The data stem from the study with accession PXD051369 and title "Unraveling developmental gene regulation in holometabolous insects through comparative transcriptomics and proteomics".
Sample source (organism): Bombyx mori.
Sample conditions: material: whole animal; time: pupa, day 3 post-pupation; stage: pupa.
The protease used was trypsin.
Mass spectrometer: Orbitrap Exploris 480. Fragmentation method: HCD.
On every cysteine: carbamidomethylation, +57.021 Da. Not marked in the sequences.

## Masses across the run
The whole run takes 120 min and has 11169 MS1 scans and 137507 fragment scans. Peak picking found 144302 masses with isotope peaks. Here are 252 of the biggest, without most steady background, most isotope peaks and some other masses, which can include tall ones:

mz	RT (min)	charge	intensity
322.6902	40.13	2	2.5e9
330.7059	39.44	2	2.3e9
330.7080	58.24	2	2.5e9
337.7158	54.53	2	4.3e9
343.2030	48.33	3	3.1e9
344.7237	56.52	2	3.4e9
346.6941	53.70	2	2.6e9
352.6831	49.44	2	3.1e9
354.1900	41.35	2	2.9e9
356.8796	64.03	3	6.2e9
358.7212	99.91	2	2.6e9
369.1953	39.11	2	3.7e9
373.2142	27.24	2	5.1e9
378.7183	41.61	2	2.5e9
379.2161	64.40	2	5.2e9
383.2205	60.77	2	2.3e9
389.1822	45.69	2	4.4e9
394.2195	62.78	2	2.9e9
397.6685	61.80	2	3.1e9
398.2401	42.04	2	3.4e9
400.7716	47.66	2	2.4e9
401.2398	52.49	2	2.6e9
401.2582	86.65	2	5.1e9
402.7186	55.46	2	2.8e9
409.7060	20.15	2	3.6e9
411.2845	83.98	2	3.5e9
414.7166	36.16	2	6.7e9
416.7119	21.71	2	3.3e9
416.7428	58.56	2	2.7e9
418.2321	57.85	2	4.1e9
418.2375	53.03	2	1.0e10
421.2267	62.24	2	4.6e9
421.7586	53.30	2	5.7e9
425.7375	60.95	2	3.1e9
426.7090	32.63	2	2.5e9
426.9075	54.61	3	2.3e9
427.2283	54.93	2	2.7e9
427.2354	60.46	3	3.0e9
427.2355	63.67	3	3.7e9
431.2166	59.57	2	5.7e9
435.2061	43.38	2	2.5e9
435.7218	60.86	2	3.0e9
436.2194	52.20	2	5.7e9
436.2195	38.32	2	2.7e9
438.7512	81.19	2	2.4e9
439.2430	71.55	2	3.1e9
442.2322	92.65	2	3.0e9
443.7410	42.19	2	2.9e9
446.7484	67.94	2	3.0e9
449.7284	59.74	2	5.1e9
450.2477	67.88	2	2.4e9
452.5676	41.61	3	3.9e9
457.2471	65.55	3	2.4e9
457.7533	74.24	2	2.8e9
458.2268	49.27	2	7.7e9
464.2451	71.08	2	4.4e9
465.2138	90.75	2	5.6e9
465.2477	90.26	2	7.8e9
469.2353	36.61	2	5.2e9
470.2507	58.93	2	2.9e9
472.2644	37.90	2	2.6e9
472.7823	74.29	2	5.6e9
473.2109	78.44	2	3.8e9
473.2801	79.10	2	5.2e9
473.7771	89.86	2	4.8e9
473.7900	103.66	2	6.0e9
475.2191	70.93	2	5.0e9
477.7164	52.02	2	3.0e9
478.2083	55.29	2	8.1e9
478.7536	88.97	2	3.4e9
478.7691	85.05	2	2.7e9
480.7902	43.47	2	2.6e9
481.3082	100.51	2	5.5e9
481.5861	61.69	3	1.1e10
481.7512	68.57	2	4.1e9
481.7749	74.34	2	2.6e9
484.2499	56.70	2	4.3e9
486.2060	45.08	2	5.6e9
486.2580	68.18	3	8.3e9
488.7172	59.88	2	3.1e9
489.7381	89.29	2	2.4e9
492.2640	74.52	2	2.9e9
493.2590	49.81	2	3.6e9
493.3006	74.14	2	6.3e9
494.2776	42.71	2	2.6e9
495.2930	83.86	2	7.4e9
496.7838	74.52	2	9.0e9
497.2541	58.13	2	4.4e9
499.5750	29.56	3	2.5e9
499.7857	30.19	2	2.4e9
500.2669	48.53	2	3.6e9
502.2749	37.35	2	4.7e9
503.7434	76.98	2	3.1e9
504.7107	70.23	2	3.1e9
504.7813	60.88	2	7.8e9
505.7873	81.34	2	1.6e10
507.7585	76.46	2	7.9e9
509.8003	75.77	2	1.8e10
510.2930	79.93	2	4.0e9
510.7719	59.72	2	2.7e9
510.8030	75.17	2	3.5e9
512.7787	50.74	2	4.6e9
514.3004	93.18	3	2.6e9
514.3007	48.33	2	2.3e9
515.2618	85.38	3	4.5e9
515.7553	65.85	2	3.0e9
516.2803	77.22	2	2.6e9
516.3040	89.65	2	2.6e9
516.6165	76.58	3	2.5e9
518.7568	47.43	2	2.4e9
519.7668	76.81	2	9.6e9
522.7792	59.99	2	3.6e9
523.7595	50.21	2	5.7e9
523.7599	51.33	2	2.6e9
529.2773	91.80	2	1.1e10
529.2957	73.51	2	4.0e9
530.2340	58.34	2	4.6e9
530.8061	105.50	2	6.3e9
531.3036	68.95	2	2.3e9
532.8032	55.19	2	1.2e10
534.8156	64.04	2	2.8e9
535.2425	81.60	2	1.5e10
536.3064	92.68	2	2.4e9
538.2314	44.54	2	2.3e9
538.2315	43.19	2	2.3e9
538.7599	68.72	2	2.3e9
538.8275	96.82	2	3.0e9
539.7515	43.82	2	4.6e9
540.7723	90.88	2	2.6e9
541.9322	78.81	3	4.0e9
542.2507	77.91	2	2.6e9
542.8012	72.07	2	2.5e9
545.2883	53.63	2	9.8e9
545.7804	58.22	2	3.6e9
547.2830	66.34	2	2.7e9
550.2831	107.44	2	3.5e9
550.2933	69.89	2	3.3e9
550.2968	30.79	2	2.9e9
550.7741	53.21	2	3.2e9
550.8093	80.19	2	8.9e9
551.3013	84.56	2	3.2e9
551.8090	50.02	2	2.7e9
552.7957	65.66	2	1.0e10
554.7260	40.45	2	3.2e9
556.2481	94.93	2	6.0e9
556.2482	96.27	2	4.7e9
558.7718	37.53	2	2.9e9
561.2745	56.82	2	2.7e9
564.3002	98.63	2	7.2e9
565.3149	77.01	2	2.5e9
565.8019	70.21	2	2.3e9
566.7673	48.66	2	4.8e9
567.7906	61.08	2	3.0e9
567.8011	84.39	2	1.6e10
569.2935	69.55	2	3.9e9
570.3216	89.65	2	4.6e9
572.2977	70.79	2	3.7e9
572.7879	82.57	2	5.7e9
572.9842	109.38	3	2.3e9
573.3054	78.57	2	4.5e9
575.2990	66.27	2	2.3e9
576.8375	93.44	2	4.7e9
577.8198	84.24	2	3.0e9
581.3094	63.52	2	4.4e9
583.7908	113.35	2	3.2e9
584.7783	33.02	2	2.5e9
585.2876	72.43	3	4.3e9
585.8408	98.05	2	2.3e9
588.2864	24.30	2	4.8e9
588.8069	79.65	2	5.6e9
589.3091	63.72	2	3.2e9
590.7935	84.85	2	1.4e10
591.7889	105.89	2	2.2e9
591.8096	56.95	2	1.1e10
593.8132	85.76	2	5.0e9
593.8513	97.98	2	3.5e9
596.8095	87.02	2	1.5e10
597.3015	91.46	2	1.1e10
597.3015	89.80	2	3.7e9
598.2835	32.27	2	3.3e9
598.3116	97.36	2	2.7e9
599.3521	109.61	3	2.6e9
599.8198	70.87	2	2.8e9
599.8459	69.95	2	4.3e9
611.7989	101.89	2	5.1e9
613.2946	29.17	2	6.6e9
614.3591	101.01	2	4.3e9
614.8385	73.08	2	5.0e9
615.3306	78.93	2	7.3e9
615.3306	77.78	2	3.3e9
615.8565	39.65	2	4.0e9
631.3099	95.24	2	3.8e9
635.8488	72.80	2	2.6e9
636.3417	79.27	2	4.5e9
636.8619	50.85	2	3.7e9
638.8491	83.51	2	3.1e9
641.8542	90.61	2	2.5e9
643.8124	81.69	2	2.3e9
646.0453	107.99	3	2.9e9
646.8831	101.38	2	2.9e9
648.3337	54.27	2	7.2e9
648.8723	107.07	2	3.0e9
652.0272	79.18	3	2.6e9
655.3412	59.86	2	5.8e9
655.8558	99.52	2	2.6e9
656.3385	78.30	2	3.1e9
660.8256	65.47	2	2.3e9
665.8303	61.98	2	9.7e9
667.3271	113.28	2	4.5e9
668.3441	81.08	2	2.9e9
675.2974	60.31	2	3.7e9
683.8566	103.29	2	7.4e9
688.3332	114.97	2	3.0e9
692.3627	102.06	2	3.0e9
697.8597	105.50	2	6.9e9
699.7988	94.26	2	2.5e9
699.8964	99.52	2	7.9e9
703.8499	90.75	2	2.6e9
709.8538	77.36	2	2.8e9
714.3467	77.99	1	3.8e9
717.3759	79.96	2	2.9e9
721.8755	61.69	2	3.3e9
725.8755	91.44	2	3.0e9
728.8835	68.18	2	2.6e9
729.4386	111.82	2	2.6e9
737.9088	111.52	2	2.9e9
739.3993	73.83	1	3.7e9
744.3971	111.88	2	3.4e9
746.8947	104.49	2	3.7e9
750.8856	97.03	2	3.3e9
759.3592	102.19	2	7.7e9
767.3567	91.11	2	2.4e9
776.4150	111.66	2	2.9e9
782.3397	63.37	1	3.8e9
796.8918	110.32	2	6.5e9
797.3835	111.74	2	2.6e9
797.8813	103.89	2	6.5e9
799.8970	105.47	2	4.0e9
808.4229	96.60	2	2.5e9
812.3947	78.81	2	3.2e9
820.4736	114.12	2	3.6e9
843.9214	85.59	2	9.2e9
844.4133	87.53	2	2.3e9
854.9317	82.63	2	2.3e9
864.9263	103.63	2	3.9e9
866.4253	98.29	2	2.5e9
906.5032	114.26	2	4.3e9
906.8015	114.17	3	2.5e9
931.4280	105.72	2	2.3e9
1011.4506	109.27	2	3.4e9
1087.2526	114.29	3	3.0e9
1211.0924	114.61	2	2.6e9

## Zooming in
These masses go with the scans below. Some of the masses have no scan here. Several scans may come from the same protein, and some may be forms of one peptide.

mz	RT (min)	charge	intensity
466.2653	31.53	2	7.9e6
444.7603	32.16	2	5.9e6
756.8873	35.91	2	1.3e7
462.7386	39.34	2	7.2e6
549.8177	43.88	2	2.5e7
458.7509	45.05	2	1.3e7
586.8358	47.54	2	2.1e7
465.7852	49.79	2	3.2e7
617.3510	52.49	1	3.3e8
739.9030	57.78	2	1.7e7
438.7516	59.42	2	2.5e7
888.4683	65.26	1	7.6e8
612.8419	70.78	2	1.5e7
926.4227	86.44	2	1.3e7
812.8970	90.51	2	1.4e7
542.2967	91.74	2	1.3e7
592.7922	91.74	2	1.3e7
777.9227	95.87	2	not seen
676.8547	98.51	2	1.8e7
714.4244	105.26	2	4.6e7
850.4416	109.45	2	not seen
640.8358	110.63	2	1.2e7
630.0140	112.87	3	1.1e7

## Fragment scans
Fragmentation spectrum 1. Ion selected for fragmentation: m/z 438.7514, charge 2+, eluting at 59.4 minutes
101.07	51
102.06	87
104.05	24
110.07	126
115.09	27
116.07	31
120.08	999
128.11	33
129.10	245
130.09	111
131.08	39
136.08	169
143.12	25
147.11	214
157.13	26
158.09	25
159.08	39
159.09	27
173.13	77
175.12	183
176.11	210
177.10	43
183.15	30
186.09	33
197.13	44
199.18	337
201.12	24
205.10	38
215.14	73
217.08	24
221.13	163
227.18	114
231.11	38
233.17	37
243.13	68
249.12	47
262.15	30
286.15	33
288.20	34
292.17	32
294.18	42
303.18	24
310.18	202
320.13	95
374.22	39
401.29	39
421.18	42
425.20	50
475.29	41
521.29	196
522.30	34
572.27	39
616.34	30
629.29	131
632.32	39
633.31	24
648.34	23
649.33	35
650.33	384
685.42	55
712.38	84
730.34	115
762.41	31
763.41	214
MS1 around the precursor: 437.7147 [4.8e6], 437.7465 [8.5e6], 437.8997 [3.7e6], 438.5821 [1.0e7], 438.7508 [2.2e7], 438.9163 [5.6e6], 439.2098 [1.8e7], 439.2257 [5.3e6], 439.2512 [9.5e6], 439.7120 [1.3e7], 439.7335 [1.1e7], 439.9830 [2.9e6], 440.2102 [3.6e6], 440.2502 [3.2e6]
Rank 1: ILEFAQR (95%)
Protein: Phosphodiesterase (A0A8R2DND0)
Fragment assignments: 175.12 [y1] | 303.18 [y2] | 374.22 [y3] | 521.29 [y4] | 650.33 [y5] | 763.41 [y6] | 227.18 [b2] | 158.09 [y1-17] | 286.15 [y2-17] | 632.32 [y5-18] | 199.18 [a2] | 215.14 [int. LE-28] | 243.13 [int. LE] | 101.07 [immonium Q] | 102.06 [immonium E] | 120.08 [immonium F]

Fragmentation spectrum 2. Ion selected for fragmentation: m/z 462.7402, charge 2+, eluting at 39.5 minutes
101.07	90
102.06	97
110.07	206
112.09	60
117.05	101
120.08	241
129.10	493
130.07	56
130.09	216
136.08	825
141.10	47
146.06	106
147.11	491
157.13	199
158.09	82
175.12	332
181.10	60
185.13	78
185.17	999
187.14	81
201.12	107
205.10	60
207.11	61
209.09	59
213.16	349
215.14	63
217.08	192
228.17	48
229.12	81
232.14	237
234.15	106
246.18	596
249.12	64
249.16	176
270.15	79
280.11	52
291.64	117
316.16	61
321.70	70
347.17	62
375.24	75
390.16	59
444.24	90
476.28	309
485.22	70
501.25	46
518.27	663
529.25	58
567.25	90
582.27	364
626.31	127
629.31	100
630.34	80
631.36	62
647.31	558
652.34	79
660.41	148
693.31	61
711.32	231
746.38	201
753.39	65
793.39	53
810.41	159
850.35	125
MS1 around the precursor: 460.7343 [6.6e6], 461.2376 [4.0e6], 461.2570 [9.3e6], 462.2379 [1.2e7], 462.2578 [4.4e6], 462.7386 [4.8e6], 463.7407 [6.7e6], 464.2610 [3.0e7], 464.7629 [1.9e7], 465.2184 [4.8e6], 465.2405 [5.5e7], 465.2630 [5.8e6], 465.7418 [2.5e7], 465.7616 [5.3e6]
Rank 1: QGLPPCPR (50%); alternatively IVEPYM[Oxidation]R as its M+1 isotope (20%); alternatively anything else (30%)
More than one sequence is compatible with the scan.
Protein: Host cell factor Kelch-repeats domain-containing protein (101746972, A0A8R1WHD7), if the peptide is right
Fragment assignments for the first candidate: 175.12 [y1] | 529.25 [y4] | 626.31 [y5] | 101.07 [a1] | 158.09 [a2] | 112.09 [immonium R-17]

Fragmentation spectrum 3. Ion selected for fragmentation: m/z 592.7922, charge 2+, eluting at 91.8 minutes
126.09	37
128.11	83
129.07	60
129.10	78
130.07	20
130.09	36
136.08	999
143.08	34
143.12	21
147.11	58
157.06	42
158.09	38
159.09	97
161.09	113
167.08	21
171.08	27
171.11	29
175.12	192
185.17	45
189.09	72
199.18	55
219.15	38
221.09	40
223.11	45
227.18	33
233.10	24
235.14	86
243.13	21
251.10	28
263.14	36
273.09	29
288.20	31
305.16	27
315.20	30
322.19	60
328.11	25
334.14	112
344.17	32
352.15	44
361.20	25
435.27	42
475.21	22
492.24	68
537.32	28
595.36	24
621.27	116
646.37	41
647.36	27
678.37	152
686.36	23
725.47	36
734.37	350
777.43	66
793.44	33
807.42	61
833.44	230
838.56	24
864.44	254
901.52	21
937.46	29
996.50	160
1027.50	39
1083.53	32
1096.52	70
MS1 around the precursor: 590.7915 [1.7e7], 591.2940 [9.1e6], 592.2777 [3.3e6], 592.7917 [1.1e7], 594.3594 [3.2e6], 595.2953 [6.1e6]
Rank 1: TSYVLEMWR (99%)
Protein: Phosphodiesterase (A0A8R2DND0)
Fragment assignments: 175.12 [y1] | 361.20 [y2] | 492.24 [y3] | 734.37 [y5] | 833.44 [y6] | 996.50 [y7] | 1083.53 [y8] | 189.09 [b2] | 352.15 [b3] | 158.09 [y1-17] | 344.17 [y2-17] | 475.21 [y3-17] | 171.08 [b2-18] | 334.14 [b3-18] | 161.09 [a2] | 223.11 [int. SY-28] | 235.14 [int. YV-28] | 243.13 [int. LE] | 251.10 [int. SY] | 263.14 [int. YV] | 136.08 [immonium Y] | 159.09 [immonium W]

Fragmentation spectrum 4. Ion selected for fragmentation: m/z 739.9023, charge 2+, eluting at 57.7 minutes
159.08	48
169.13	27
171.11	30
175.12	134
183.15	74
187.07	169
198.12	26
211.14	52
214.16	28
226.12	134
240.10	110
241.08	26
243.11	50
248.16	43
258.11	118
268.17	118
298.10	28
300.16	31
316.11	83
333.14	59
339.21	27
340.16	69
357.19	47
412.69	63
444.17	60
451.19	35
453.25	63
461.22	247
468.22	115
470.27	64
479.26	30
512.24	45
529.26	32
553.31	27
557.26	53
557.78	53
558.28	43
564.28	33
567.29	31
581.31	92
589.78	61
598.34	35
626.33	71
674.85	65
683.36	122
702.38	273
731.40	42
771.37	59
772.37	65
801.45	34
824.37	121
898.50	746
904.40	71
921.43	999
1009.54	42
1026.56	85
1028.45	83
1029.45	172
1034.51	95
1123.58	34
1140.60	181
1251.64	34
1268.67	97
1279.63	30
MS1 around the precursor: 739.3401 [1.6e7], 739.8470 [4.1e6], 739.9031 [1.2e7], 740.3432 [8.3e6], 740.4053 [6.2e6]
Rank 1: LPQNQPVPSTLER (99%)
Protein: Phosphodiesterase (A0A8R2DND0)
Fragment assignments: 175.12 [y1] | 702.38 [y6] | 801.45 [y7] | 898.50 [y8] | 1026.56 [y9] | 1140.60 [y10] | 1268.67 [y11] | 683.36 [y12^2] | 211.14 [b2] | 339.21 [b3] | 453.25 [b4] | 581.31 [b5] | 1009.54 [y9-17] | 1123.58 [y10-17] | 1251.64 [y11-17] | 674.85 [y12-17^2] | 564.28 [b5-17] | 183.15 [a2] | 553.31 [a5] | 731.40 [p-17^2] | 340.16 [int. PQN] | 468.22 [int. PQNQ]
Further peaks fit a co-eluting peptide: GEEQLPPCGSTFR (2+), giving 187.07 [b2] | 316.11 [b3] | 444.17 [b4] | 557.26 [b5] | 567.29 [y5] | 824.37 [y7] | 921.43 [y8] | 1034.51 [y9]

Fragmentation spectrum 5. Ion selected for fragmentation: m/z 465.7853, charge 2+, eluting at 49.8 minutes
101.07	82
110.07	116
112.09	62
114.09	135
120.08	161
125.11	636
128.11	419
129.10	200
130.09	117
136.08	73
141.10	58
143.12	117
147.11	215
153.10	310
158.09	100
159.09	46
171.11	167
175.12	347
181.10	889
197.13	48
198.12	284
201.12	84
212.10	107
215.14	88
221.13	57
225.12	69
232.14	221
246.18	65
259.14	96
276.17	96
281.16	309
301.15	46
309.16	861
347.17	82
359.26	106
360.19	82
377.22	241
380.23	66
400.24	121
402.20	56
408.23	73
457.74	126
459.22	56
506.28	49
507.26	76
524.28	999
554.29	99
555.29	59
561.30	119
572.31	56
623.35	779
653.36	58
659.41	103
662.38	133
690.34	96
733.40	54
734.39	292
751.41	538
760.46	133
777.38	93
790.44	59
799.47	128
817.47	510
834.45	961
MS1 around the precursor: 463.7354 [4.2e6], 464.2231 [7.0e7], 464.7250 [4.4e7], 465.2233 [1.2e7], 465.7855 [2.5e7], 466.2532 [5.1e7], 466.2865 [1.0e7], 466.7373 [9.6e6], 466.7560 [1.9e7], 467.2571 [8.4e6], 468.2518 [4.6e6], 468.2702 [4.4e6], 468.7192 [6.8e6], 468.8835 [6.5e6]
Rank 1: IGTSNVLVK (99%)
Protein: Host cell factor Kelch-repeats domain-containing protein (101746972, A0A8R1WHD7)
Fragment assignments: 147.11 [y1] | 246.18 [y2] | 359.26 [y3] | 659.41 [y6] | 760.46 [y7] | 171.11 [b2] | 572.31 [b6] | 129.10 [y1-18] | 130.09 [y1-17] | 799.47 [y8-18] | 400.24 [y8-18^2] | 153.10 [b2-18] | 554.29 [b6-18] | 143.12 [a2]

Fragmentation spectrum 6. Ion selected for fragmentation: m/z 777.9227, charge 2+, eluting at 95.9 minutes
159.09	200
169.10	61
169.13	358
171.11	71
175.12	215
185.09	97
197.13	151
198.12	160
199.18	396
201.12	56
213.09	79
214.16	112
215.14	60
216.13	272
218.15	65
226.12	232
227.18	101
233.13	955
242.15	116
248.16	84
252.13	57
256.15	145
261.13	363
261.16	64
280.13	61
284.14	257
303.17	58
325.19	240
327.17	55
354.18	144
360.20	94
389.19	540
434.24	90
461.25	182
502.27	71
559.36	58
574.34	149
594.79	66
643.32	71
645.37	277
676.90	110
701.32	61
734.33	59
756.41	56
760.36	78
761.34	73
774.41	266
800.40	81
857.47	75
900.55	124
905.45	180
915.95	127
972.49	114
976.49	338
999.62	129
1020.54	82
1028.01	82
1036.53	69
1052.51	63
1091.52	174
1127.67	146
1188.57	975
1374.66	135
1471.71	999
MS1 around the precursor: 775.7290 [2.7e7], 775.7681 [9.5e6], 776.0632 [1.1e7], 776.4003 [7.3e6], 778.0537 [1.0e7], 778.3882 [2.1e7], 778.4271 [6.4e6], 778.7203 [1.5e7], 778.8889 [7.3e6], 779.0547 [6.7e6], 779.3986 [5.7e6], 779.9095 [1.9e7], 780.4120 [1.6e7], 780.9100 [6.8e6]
Rank 1: SDPQQVELVLEVAK (90%)
Protein: Phosphodiesterase (A0A8R2DND0)
Fragment assignments: 218.15 [y2] | 559.36 [y5] | 900.55 [y8] | 999.62 [y9] | 1127.67 [y10] | 676.90 [y12^2] | 201.12 [y2-17]
Further peaks fit a co-eluting peptide: M[Oxidation]LQLGSSKPWPDAMEAITGQR (3+), giving 175.12 [y1] | 261.13 [b2] | 389.19 [b3] | 461.25 [y4] | 502.27 [b4] | 574.34 [y5] | 645.37 [y6] | 774.41 [y7] | 905.45 [y8] | 976.49 [y9] | 1091.52 [y10] | 1188.57 [y11] | 1374.66 [y12] | 1471.71 [y13]

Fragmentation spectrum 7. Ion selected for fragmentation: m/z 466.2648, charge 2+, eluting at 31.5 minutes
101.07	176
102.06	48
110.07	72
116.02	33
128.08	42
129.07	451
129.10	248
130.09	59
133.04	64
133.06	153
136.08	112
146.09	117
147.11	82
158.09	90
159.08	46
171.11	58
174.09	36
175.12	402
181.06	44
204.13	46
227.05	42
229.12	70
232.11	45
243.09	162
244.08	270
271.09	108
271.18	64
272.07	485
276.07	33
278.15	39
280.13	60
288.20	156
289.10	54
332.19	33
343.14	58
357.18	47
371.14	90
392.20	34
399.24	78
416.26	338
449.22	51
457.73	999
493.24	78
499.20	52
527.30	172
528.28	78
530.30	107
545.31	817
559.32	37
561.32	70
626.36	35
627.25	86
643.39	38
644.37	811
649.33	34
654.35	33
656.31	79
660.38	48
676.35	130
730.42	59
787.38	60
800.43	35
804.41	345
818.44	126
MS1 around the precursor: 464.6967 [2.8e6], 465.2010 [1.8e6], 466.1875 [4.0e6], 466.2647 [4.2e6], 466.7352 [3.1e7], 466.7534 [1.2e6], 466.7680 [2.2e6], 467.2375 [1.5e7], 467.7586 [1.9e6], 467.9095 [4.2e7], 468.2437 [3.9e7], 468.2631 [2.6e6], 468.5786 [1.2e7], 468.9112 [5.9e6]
Rank 1: IGTTNIQGK (90%)
Protein: Host cell factor Kelch-repeats domain-containing protein (101746972, A0A8R1WHD7)
Fragment assignments: 147.11 [y1] | 204.13 [y2] | 332.19 [y3] | 559.32 [y5] | 818.44 [y8] | 171.11 [b2] | 129.10 [y1-18] | 130.09 [y1-17] | 800.43 [y8-18] | 101.07 [immonium Q]
Further peaks fit a co-eluting peptide: QCVEQIR (2+), giving 175.12 [y1] | 288.20 [y2] | 289.10 [b2] | 416.26 [y3] | 545.31 [y4] | 644.37 [y5] | 804.41 [y6]

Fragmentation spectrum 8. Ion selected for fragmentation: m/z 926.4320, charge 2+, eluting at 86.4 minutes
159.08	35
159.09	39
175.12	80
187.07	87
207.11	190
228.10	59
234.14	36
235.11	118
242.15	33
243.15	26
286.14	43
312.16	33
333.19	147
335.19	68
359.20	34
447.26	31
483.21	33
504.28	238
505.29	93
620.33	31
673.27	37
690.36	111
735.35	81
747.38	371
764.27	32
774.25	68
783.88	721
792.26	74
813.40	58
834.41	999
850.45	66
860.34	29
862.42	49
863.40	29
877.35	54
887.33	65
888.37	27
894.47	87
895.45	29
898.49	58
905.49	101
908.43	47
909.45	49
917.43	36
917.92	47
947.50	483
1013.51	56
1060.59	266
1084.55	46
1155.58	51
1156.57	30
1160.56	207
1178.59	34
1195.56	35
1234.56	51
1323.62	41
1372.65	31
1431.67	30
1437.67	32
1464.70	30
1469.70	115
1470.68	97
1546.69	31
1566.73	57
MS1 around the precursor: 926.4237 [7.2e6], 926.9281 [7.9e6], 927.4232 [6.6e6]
Rank 1: GEVPPGCAAYGFVVDGTR (90%)
Protein: Host cell factor Kelch-repeats domain-containing protein (101746972, A0A8R1WHD7)
Fragment assignments: 175.12 [y1] | 333.19 [y3] | 850.45 [y8] | 1013.51 [y9] | 1084.55 [y10] | 1155.58 [y11] | 1372.65 [y13] | 1469.70 [y14] | 735.35 [y14^2] | 1566.73 [y15] | 783.88 [y15^2] | 187.07 [b2] | 286.14 [b3] | 159.08 [a2] | 917.43 [p-18^2] | 917.92 [p-17^2]

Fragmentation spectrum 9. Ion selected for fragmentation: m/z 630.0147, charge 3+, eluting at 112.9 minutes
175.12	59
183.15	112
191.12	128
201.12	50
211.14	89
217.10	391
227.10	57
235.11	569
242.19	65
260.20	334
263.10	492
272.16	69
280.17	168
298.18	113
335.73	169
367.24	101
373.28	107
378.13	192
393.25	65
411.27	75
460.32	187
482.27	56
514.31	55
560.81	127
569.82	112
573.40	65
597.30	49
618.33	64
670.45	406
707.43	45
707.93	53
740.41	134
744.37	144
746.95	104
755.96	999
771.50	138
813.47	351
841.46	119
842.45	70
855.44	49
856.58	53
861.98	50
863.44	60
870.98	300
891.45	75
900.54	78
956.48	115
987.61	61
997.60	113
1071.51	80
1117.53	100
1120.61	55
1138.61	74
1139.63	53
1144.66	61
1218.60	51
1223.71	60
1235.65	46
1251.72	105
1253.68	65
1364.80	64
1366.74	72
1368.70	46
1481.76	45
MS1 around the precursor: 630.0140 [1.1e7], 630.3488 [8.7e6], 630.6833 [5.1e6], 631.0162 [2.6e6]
Rank 1: FDDPLRFPETPLSLLK (99%)
Protein: Phosphodiesterase (A0A8R2DND0)
Fragment assignments: 260.20 [y2] | 373.28 [y3] | 460.32 [y4] | 573.40 [y5] | 670.45 [y6] | 335.73 [y6^2] | 771.50 [y7] | 900.54 [y8] | 997.60 [y9] | 1144.66 [y10] | 707.43 [y12^2] | 755.96 [y13^2] | 813.47 [y14^2] | 870.98 [y15^2] | 263.10 [b2] | 378.13 [b3] | 744.37 [b6] | 1117.53 [b9] | 242.19 [y2-18] | 746.95 [y13-18^2] | 861.98 [y15-18^2] | 235.11 [a2] | 183.15 [int. PL-28] | 201.12 [int. LS] | 211.14 [int. PL] | 227.10 [int. PE] | 280.17 [int. PLS-18] | 298.18 [int. PLS] | 367.24 [int. PLR] | 482.27 [int. DPLR] | 514.31 [int. PLRF] | 740.41 [int. PLRFPE] | 707.93 [y12^2 13C]

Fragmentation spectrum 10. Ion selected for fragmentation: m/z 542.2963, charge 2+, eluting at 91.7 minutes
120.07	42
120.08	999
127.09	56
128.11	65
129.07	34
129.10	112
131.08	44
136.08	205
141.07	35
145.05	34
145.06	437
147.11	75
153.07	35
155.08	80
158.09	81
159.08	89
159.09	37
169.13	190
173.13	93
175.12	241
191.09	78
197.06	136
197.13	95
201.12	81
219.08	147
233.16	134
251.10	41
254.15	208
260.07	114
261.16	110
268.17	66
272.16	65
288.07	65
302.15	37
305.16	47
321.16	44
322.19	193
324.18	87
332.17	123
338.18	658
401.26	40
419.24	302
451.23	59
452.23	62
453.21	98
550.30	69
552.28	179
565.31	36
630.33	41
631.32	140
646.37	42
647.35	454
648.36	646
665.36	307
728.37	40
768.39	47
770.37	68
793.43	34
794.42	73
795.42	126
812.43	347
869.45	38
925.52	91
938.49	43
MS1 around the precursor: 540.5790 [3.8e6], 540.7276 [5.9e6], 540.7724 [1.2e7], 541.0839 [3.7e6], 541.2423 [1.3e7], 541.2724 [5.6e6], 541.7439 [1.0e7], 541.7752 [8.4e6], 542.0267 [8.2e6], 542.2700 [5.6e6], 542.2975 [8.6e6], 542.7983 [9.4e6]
Rank 1: ASLFLVDYR (99%)
Protein: Phosphodiesterase (A0A8R2DND0)
Fragment assignments: 175.12 [y1] | 338.18 [y2] | 453.21 [y3] | 552.28 [y4] | 665.36 [y5] | 812.43 [y6] | 925.52 [y7] | 159.08 [b2] | 272.16 [b3] | 158.09 [y1-17] | 321.16 [y2-17] | 647.35 [y5-18] | 324.18 [y5-18^2] | 794.42 [y6-18] | 141.07 [b2-18] | 254.15 [b3-18] | 131.08 [a2] | 173.13 [int. SL-28] | 201.12 [int. SL] | 233.16 [int. LF-28] | 261.16 [int. LF] | 120.08 [immonium F] | 136.08 [immonium Y]
Further peaks fit a co-eluting peptide: M[Oxidation]AIPVPPGFYHAVHPDPFR (4+), giving 219.08 [b2] | 322.19 [y2] | 332.17 [b3] | 419.24 [y3] | 631.32 [y5] | 938.49 [y8]

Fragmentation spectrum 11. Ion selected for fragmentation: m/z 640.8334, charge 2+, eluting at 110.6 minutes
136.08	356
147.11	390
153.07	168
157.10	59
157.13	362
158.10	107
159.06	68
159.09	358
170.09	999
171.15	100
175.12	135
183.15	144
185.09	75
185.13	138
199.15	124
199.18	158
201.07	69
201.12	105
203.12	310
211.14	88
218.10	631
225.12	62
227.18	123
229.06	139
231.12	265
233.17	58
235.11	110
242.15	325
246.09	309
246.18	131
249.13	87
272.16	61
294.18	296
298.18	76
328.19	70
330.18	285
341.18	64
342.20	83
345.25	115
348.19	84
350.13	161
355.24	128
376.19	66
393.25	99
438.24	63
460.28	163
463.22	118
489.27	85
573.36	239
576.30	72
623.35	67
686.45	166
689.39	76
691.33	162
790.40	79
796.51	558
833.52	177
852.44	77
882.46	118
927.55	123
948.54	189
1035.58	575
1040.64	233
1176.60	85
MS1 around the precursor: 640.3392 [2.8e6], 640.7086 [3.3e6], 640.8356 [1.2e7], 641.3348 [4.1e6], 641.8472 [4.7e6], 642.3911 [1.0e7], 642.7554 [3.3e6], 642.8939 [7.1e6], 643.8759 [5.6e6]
Rank 1: NMSDFLLDVVK (99%)
Protein: Phosphodiesterase (A0A8R2DND0)
Fragment assignments: 147.11 [y1] | 246.18 [y2] | 345.25 [y3] | 460.28 [y4] | 573.36 [y5] | 686.45 [y6] | 833.52 [y7] | 948.54 [y8] | 1035.58 [y9] | 246.09 [b2] | 229.06 [b2-17] | 218.10 [a2] | 328.19 [int. LDV] | 342.20 [int. LLD] | 350.13 [int. SDF] | 376.19 [int. DFL] | 463.22 [int. SDFL] | 489.27 [int. DFLL]

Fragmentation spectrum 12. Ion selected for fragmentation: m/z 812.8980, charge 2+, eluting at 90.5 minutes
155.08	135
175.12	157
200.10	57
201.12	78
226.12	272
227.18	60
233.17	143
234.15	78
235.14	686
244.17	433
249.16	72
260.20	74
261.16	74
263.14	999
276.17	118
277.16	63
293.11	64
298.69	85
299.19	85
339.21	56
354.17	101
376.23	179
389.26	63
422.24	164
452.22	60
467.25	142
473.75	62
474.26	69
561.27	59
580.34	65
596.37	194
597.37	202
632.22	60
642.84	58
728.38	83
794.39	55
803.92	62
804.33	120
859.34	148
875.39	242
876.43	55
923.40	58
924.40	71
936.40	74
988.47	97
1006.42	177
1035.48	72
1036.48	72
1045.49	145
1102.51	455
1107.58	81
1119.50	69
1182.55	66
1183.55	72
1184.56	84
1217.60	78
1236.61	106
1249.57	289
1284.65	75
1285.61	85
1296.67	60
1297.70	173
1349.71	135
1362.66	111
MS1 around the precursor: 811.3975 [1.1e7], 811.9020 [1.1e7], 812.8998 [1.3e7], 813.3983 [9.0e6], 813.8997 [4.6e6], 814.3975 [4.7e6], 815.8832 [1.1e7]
Rank 1: VYLFGGLANESDDPK (99%)
Protein: Host cell factor Kelch-repeats domain-containing protein (101746972, A0A8R1WHD7)
Fragment assignments: 244.17 [y2] | 804.33 [y7] | 875.39 [y8] | 988.47 [y9] | 1045.49 [y10] | 1102.51 [y11] | 1249.57 [y12] | 1362.66 [y13] | 263.14 [b2] | 376.23 [b3] | 235.14 [a2] | 277.16 [int. YL]

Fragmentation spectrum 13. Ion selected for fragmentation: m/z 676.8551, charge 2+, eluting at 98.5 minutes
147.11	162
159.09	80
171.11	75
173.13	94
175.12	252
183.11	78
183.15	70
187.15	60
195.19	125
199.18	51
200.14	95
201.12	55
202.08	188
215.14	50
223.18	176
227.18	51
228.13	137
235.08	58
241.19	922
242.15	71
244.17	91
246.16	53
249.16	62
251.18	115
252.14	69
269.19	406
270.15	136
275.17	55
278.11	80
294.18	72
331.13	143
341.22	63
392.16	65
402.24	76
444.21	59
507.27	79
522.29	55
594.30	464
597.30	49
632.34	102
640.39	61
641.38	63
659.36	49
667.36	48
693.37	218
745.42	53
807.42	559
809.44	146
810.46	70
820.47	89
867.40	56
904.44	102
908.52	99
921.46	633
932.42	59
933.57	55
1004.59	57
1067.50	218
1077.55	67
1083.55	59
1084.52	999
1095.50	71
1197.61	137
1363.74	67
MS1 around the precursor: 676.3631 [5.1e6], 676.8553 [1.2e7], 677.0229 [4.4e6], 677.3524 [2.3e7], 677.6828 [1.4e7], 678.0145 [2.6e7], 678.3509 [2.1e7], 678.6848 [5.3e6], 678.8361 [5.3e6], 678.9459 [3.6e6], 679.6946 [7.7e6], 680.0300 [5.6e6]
Rank 1: NSELVSTVFDLK as its M+1 isotope (55%); alternatively anything else (45%)
Protein: Phosphodiesterase (A0A8R2DND0), if the peptide is right
Fragment assignments: 147.11 [y1] | 522.29 [y4] | 809.44 [y7] | 908.52 [y8] | 202.08 [b2] | 331.13 [b3] | 444.21 [b4] | 667.36 [p-18^2]

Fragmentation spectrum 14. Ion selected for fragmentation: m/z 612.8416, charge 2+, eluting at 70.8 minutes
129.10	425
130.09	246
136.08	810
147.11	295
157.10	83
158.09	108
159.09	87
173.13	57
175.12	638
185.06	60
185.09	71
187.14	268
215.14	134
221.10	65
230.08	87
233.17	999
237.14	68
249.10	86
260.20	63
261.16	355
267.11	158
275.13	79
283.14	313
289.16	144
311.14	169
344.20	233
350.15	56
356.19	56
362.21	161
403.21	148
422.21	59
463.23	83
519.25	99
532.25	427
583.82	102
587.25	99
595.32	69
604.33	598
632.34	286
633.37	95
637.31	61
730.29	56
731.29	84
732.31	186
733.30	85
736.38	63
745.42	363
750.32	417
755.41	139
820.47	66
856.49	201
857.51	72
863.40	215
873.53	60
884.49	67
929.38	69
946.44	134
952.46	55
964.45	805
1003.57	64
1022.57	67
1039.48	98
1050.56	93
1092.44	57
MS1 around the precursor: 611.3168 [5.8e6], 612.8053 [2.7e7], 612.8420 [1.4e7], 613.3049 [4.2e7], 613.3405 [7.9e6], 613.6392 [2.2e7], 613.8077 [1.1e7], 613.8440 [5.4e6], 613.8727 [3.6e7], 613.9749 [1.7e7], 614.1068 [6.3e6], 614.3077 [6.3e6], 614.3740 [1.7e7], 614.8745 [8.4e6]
Rank 1: no confident match

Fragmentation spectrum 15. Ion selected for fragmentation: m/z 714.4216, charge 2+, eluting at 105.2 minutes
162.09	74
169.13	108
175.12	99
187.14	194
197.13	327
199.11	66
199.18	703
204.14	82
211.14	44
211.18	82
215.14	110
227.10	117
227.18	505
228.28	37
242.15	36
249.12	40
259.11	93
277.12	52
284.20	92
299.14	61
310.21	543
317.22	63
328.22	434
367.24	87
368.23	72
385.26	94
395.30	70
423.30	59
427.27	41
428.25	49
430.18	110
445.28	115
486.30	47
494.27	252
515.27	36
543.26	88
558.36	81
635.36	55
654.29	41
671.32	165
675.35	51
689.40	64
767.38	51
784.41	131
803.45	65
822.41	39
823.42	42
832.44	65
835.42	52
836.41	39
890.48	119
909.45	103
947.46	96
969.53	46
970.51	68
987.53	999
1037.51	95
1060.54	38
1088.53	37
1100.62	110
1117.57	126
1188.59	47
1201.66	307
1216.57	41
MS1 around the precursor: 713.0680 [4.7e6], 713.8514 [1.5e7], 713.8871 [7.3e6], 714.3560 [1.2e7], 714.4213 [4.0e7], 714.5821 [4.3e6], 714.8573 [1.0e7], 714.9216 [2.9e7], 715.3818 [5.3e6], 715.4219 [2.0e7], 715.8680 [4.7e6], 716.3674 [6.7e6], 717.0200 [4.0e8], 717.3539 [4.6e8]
Rank 1: IITLPSNMLQLGK (99%)
Protein: Host cell factor Kelch-repeats domain-containing protein (101746972, A0A8R1WHD7)
Fragment assignments: 204.14 [y2] | 317.22 [y3] | 445.28 [y4] | 558.36 [y5] | 689.40 [y6] | 803.45 [y7] | 890.48 [y8] | 987.53 [y9] | 494.27 [y9^2] | 1100.62 [y10] | 1201.66 [y11] | 227.18 [b2] | 328.22 [b3] | 427.27 [y4-18] | 428.25 [y4-17] | 970.51 [y9-17] | 310.21 [b3-18] | 423.30 [b4-18] | 199.18 [a2] | 187.14 [int. IT-28] | 197.13 [int. IT-18] | 211.14 [int. LP] | 215.14 [int. IT] | 242.15 [int. LQ] | 299.14 [int. PSN] | 430.18 [int. PSNM] | 543.26 [int. PSNML] | 671.32 [int. PSNMLQ]

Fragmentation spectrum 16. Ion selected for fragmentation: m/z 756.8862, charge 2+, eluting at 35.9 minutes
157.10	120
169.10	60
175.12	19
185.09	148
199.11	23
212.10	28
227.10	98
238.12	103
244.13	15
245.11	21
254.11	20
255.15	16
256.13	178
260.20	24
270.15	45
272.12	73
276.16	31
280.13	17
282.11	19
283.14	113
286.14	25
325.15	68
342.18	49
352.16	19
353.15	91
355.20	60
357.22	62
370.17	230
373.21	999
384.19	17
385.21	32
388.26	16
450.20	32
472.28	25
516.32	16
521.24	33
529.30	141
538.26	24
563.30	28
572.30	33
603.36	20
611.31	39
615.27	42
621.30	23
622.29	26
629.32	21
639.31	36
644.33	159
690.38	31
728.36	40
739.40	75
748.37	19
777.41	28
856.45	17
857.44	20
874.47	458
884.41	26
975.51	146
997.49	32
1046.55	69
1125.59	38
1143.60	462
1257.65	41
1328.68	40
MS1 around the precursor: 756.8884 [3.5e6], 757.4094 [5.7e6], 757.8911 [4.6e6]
Rank 1: SPANPATPSSSQQIK (99%)
Protein: Host cell factor Kelch-repeats domain-containing protein (101746972, A0A8R1WHD7)
Fragment assignments: 260.20 [y2] | 388.26 [y3] | 516.32 [y4] | 690.38 [y6] | 777.41 [y7] | 874.47 [y8] | 975.51 [y9] | 1046.55 [y10] | 1143.60 [y11] | 572.30 [y11^2] | 1257.65 [y12] | 1328.68 [y13] | 185.09 [b2] | 256.13 [b3] | 370.17 [b4] | 538.26 [b6] | 639.31 [b7] | 856.45 [y8-18] | 857.44 [y8-17] | 1125.59 [y11-18] | 563.30 [y11-18^2] | 238.12 [b3-18] | 352.16 [b4-18] | 353.15 [b4-17] | 450.20 [b5-17] | 521.24 [b6-17] | 621.30 [b7-18] | 622.29 [b7-17] | 157.10 [a2] | 342.18 [a4] | 748.37 [p-17^2] | 169.10 [int. PA] | 199.11 [int. TP] | 212.10 [int. NP] | 254.11 [int. PSS-18] | 270.15 [int. PAT] | 272.12 [int. PSS] | 283.14 [int. PAN] | 286.14 [int. TPS] | 384.19 [int. NPAT] | 615.27 [int. PSSSQQ]

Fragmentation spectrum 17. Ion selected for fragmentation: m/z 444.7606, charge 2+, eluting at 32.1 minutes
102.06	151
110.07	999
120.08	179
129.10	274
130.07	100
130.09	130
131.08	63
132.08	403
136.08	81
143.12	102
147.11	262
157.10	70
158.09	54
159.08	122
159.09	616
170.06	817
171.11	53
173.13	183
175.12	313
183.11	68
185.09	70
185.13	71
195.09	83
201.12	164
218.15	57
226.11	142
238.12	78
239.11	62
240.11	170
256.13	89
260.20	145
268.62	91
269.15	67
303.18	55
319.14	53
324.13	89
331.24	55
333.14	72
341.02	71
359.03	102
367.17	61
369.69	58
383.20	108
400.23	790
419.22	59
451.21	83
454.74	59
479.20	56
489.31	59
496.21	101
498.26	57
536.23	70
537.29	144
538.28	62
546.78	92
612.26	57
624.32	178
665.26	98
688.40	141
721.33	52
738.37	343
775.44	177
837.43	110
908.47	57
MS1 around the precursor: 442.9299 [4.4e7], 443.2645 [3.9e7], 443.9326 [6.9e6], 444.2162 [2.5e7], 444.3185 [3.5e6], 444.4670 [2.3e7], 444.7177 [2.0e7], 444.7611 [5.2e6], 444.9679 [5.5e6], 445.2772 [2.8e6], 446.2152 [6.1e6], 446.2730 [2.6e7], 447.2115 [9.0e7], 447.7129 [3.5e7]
Rank 1: LSAQAATVK (75%); alternatively anything else (25%)
Protein: Host cell factor Kelch-repeats domain-containing protein (101746972, A0A8R1WHD7), if the peptide is right
Fragment assignments: 147.11 [y1] | 489.31 [y5] | 688.40 [y7] | 775.44 [y8] | 201.12 [b2] | 129.10 [y1-18] | 130.09 [y1-17] | 183.11 [b2-18] | 173.13 [a2]
Further peaks fit a co-eluting peptide: WATHGEPSAVNSHPQR (4+), giving 175.12 [y1] | 303.18 [y2] | 400.23 [y3] | 537.29 [y4] | 624.32 [y5] | 738.37 [y6] | 837.43 [y7] | 908.47 [y8]

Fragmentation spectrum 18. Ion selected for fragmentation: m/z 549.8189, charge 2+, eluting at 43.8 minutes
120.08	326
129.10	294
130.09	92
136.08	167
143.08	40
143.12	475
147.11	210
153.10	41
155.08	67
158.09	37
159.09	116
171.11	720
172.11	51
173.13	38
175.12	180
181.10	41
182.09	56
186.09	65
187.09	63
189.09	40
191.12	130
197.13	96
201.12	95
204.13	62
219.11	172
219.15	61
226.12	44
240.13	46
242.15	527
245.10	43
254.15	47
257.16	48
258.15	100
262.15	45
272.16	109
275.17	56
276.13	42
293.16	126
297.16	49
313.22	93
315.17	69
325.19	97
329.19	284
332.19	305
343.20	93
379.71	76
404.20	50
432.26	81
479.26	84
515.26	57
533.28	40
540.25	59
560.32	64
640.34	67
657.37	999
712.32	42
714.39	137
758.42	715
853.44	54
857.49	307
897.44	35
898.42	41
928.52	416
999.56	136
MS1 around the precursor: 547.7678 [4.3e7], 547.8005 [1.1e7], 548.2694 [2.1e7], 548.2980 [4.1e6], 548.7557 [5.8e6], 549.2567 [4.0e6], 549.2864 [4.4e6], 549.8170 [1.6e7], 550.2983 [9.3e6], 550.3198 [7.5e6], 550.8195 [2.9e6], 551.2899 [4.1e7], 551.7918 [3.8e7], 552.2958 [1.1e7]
Rank 1: VAAVTPQGVTR (99%)
Protein: Host cell factor Kelch-repeats domain-containing protein (101746972, A0A8R1WHD7)
Fragment assignments: 175.12 [y1] | 432.26 [y4] | 560.32 [y5] | 657.37 [y6] | 329.19 [y6^2] | 758.42 [y7] | 379.71 [y7^2] | 857.49 [y8] | 928.52 [y9] | 999.56 [y10] | 171.11 [b2] | 242.15 [b3] | 158.09 [y1-17] | 640.34 [y6-17] | 153.10 [b2-18] | 143.12 [a2] | 143.08 [int. AA] | 173.13 [int. VT-28] | 186.09 [int. QG] | 201.12 [int. VT] | 226.12 [int. PQ] | 240.13 [int. GVT-18] | 254.15 [int. AVT-18] | 258.15 [int. GVT] | 272.16 [int. AVT] | 343.20 [int. AAVT]

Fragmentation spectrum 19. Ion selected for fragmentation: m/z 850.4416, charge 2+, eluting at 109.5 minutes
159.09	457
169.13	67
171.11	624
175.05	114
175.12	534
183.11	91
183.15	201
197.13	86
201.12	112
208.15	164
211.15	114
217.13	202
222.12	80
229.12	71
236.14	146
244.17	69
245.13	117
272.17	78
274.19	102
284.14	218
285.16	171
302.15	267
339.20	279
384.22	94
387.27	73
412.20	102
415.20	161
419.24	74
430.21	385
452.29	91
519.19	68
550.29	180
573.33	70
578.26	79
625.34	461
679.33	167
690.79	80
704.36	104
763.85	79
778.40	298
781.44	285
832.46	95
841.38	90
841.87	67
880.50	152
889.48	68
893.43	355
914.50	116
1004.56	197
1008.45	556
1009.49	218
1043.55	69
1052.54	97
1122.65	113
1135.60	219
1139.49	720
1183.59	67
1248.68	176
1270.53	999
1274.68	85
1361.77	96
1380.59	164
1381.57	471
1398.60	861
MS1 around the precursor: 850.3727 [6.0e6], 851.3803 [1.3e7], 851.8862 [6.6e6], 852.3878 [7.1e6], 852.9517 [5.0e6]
Rank 1: DLWYLEVGVPPQAGR (80%); alternatively anything else (20%)
Protein: Host cell factor Kelch-repeats domain-containing protein (101746972, A0A8R1WHD7), if the peptide is right
Fragment assignments: 175.12 [y1] | 625.34 [y6] | 781.44 [y8] | 880.50 [y9] | 229.12 [b2] | 415.20 [b3] | 578.26 [b4] | 201.12 [a2] | 159.09 [immonium W]

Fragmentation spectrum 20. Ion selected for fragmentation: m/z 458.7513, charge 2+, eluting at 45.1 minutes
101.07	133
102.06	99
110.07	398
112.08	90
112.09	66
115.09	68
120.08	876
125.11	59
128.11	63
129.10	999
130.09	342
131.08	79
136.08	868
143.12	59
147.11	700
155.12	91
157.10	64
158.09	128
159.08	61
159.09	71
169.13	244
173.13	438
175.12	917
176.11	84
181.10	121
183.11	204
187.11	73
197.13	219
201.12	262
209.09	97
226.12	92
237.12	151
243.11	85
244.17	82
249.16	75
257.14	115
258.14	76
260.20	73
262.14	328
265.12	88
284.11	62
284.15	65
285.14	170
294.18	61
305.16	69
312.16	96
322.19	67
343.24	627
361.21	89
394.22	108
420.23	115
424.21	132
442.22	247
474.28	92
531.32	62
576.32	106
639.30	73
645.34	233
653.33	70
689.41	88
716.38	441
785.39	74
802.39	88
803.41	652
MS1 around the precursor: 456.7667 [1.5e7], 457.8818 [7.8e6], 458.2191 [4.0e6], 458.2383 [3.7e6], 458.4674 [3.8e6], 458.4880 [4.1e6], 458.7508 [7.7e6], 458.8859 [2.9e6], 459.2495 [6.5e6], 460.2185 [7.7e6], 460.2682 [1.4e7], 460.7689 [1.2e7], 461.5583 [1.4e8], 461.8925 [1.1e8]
Rank 1: LSAGNMPVK (99%)
Protein: Host cell factor Kelch-repeats domain-containing protein (101746972, A0A8R1WHD7)
Fragment assignments: 147.11 [y1] | 343.24 [y3] | 474.28 [y4] | 645.34 [y6] | 716.38 [y7] | 803.41 [y8] | 201.12 [b2] | 129.10 [y1-18] | 130.09 [y1-17] | 183.11 [b2-18] | 173.13 [a2] | 244.17 [a3] | 243.11 [int. AGN]

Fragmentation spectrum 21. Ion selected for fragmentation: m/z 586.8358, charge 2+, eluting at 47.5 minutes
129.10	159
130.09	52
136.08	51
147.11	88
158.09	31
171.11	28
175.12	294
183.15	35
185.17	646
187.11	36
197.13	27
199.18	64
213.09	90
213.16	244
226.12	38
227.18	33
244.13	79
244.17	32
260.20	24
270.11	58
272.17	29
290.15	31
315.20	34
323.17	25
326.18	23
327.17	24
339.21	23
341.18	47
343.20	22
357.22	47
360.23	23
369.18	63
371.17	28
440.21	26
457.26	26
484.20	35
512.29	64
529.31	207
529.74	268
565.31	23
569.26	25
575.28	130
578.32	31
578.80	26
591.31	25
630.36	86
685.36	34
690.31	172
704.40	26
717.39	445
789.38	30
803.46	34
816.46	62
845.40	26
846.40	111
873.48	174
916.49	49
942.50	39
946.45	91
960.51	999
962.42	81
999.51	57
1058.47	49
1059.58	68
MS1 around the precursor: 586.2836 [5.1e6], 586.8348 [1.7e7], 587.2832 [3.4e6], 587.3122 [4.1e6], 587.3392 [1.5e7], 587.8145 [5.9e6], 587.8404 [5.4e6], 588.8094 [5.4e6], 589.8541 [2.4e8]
Rank 1: IVSGVSTPGTVR (99%)
Protein: Host cell factor Kelch-repeats domain-containing protein (101746972, A0A8R1WHD7)
Fragment assignments: 175.12 [y1] | 529.31 [y5] | 630.36 [y6] | 717.39 [y7] | 816.46 [y8] | 873.48 [y9] | 960.51 [y10] | 1059.58 [y11] | 213.16 [b2] | 357.22 [b4] | 158.09 [y1-17] | 512.29 [y5-17] | 942.50 [y10-18] | 339.21 [b4-18] | 185.17 [a2] | 187.11 [int. VS] | 226.12 [int. VSG-18] | 244.13 [int. VSG] | 343.20 [int. VSGV]

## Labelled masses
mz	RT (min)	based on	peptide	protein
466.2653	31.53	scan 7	IGTTNIQGK	Host cell factor Kelch-repeats domain-containing protein (A0A8R1WHD7)
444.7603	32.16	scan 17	LSAQAATVK (uncertain)	Host cell factor Kelch-repeats domain-containing protein (A0A8R1WHD7), if the peptide is right
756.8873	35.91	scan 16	SPANPATPSSSQQIK	Host cell factor Kelch-repeats domain-containing protein (A0A8R1WHD7)
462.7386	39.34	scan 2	QGLPPCPR (only a guess)	Host cell factor Kelch-repeats domain-containing protein (A0A8R1WHD7), if the peptide is right
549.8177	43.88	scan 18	VAAVTPQGVTR	Host cell factor Kelch-repeats domain-containing protein (A0A8R1WHD7)
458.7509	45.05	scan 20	LSAGNMPVK	Host cell factor Kelch-repeats domain-containing protein (A0A8R1WHD7)
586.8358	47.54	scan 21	IVSGVSTPGTVR	Host cell factor Kelch-repeats domain-containing protein (A0A8R1WHD7)
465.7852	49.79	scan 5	IGTSNVLVK	Host cell factor Kelch-repeats domain-containing protein (A0A8R1WHD7)
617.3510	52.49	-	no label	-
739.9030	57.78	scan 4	LPQNQPVPSTLER	Phosphodiesterase (A0A8R2DND0)
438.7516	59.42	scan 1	ILEFAQR	Phosphodiesterase (A0A8R2DND0)
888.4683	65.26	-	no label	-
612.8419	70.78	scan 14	no label	-
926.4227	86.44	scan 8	GEVPPGCAAYGFVVDGTR	Host cell factor Kelch-repeats domain-containing protein (A0A8R1WHD7)
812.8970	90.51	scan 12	VYLFGGLANESDDPK	Host cell factor Kelch-repeats domain-containing protein (A0A8R1WHD7)
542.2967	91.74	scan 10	ASLFLVDYR	Phosphodiesterase (A0A8R2DND0)
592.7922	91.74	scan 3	TSYVLEMWR	Phosphodiesterase (A0A8R2DND0)
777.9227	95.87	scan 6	SDPQQVELVLEVAK	Phosphodiesterase (A0A8R2DND0)
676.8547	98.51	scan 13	NSELVSTVFDLK as its M+1 isotope (uncertain)	Phosphodiesterase (A0A8R2DND0), if the peptide is right
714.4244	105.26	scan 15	IITLPSNMLQLGK	Host cell factor Kelch-repeats domain-containing protein (A0A8R1WHD7)
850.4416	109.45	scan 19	DLWYLEVGVPPQAGR (uncertain)	Host cell factor Kelch-repeats domain-containing protein (A0A8R1WHD7), if the peptide is right
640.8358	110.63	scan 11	NMSDFLLDVVK	Phosphodiesterase (A0A8R2DND0)
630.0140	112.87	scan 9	FDDPLRFPETPLSLLK	Phosphodiesterase (A0A8R2DND0)

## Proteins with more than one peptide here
- Scans 1, 3, 4, 6, 9, 10 and 11: 7 peptides of Phosphodiesterase (A0A8R2DND0). These scans cover residues 231-257, 267-282, 306-314, 352-362, 378-384 and 391-399 of its 967 residues. Scan 13 may belong here too.
- Scans 5, 7, 8, 12, 15, 16, 18, 20 and 21: 9 peptides of Host cell factor Kelch-repeats domain-containing protein (101746972, A0A8R1WHD7). These scans cover residues 66-83, 139-153, 499-536, 575-583, 593-601, 629-637 and 801-813 of its 838 residues. Scans 2, 17 and 19 may belong here too.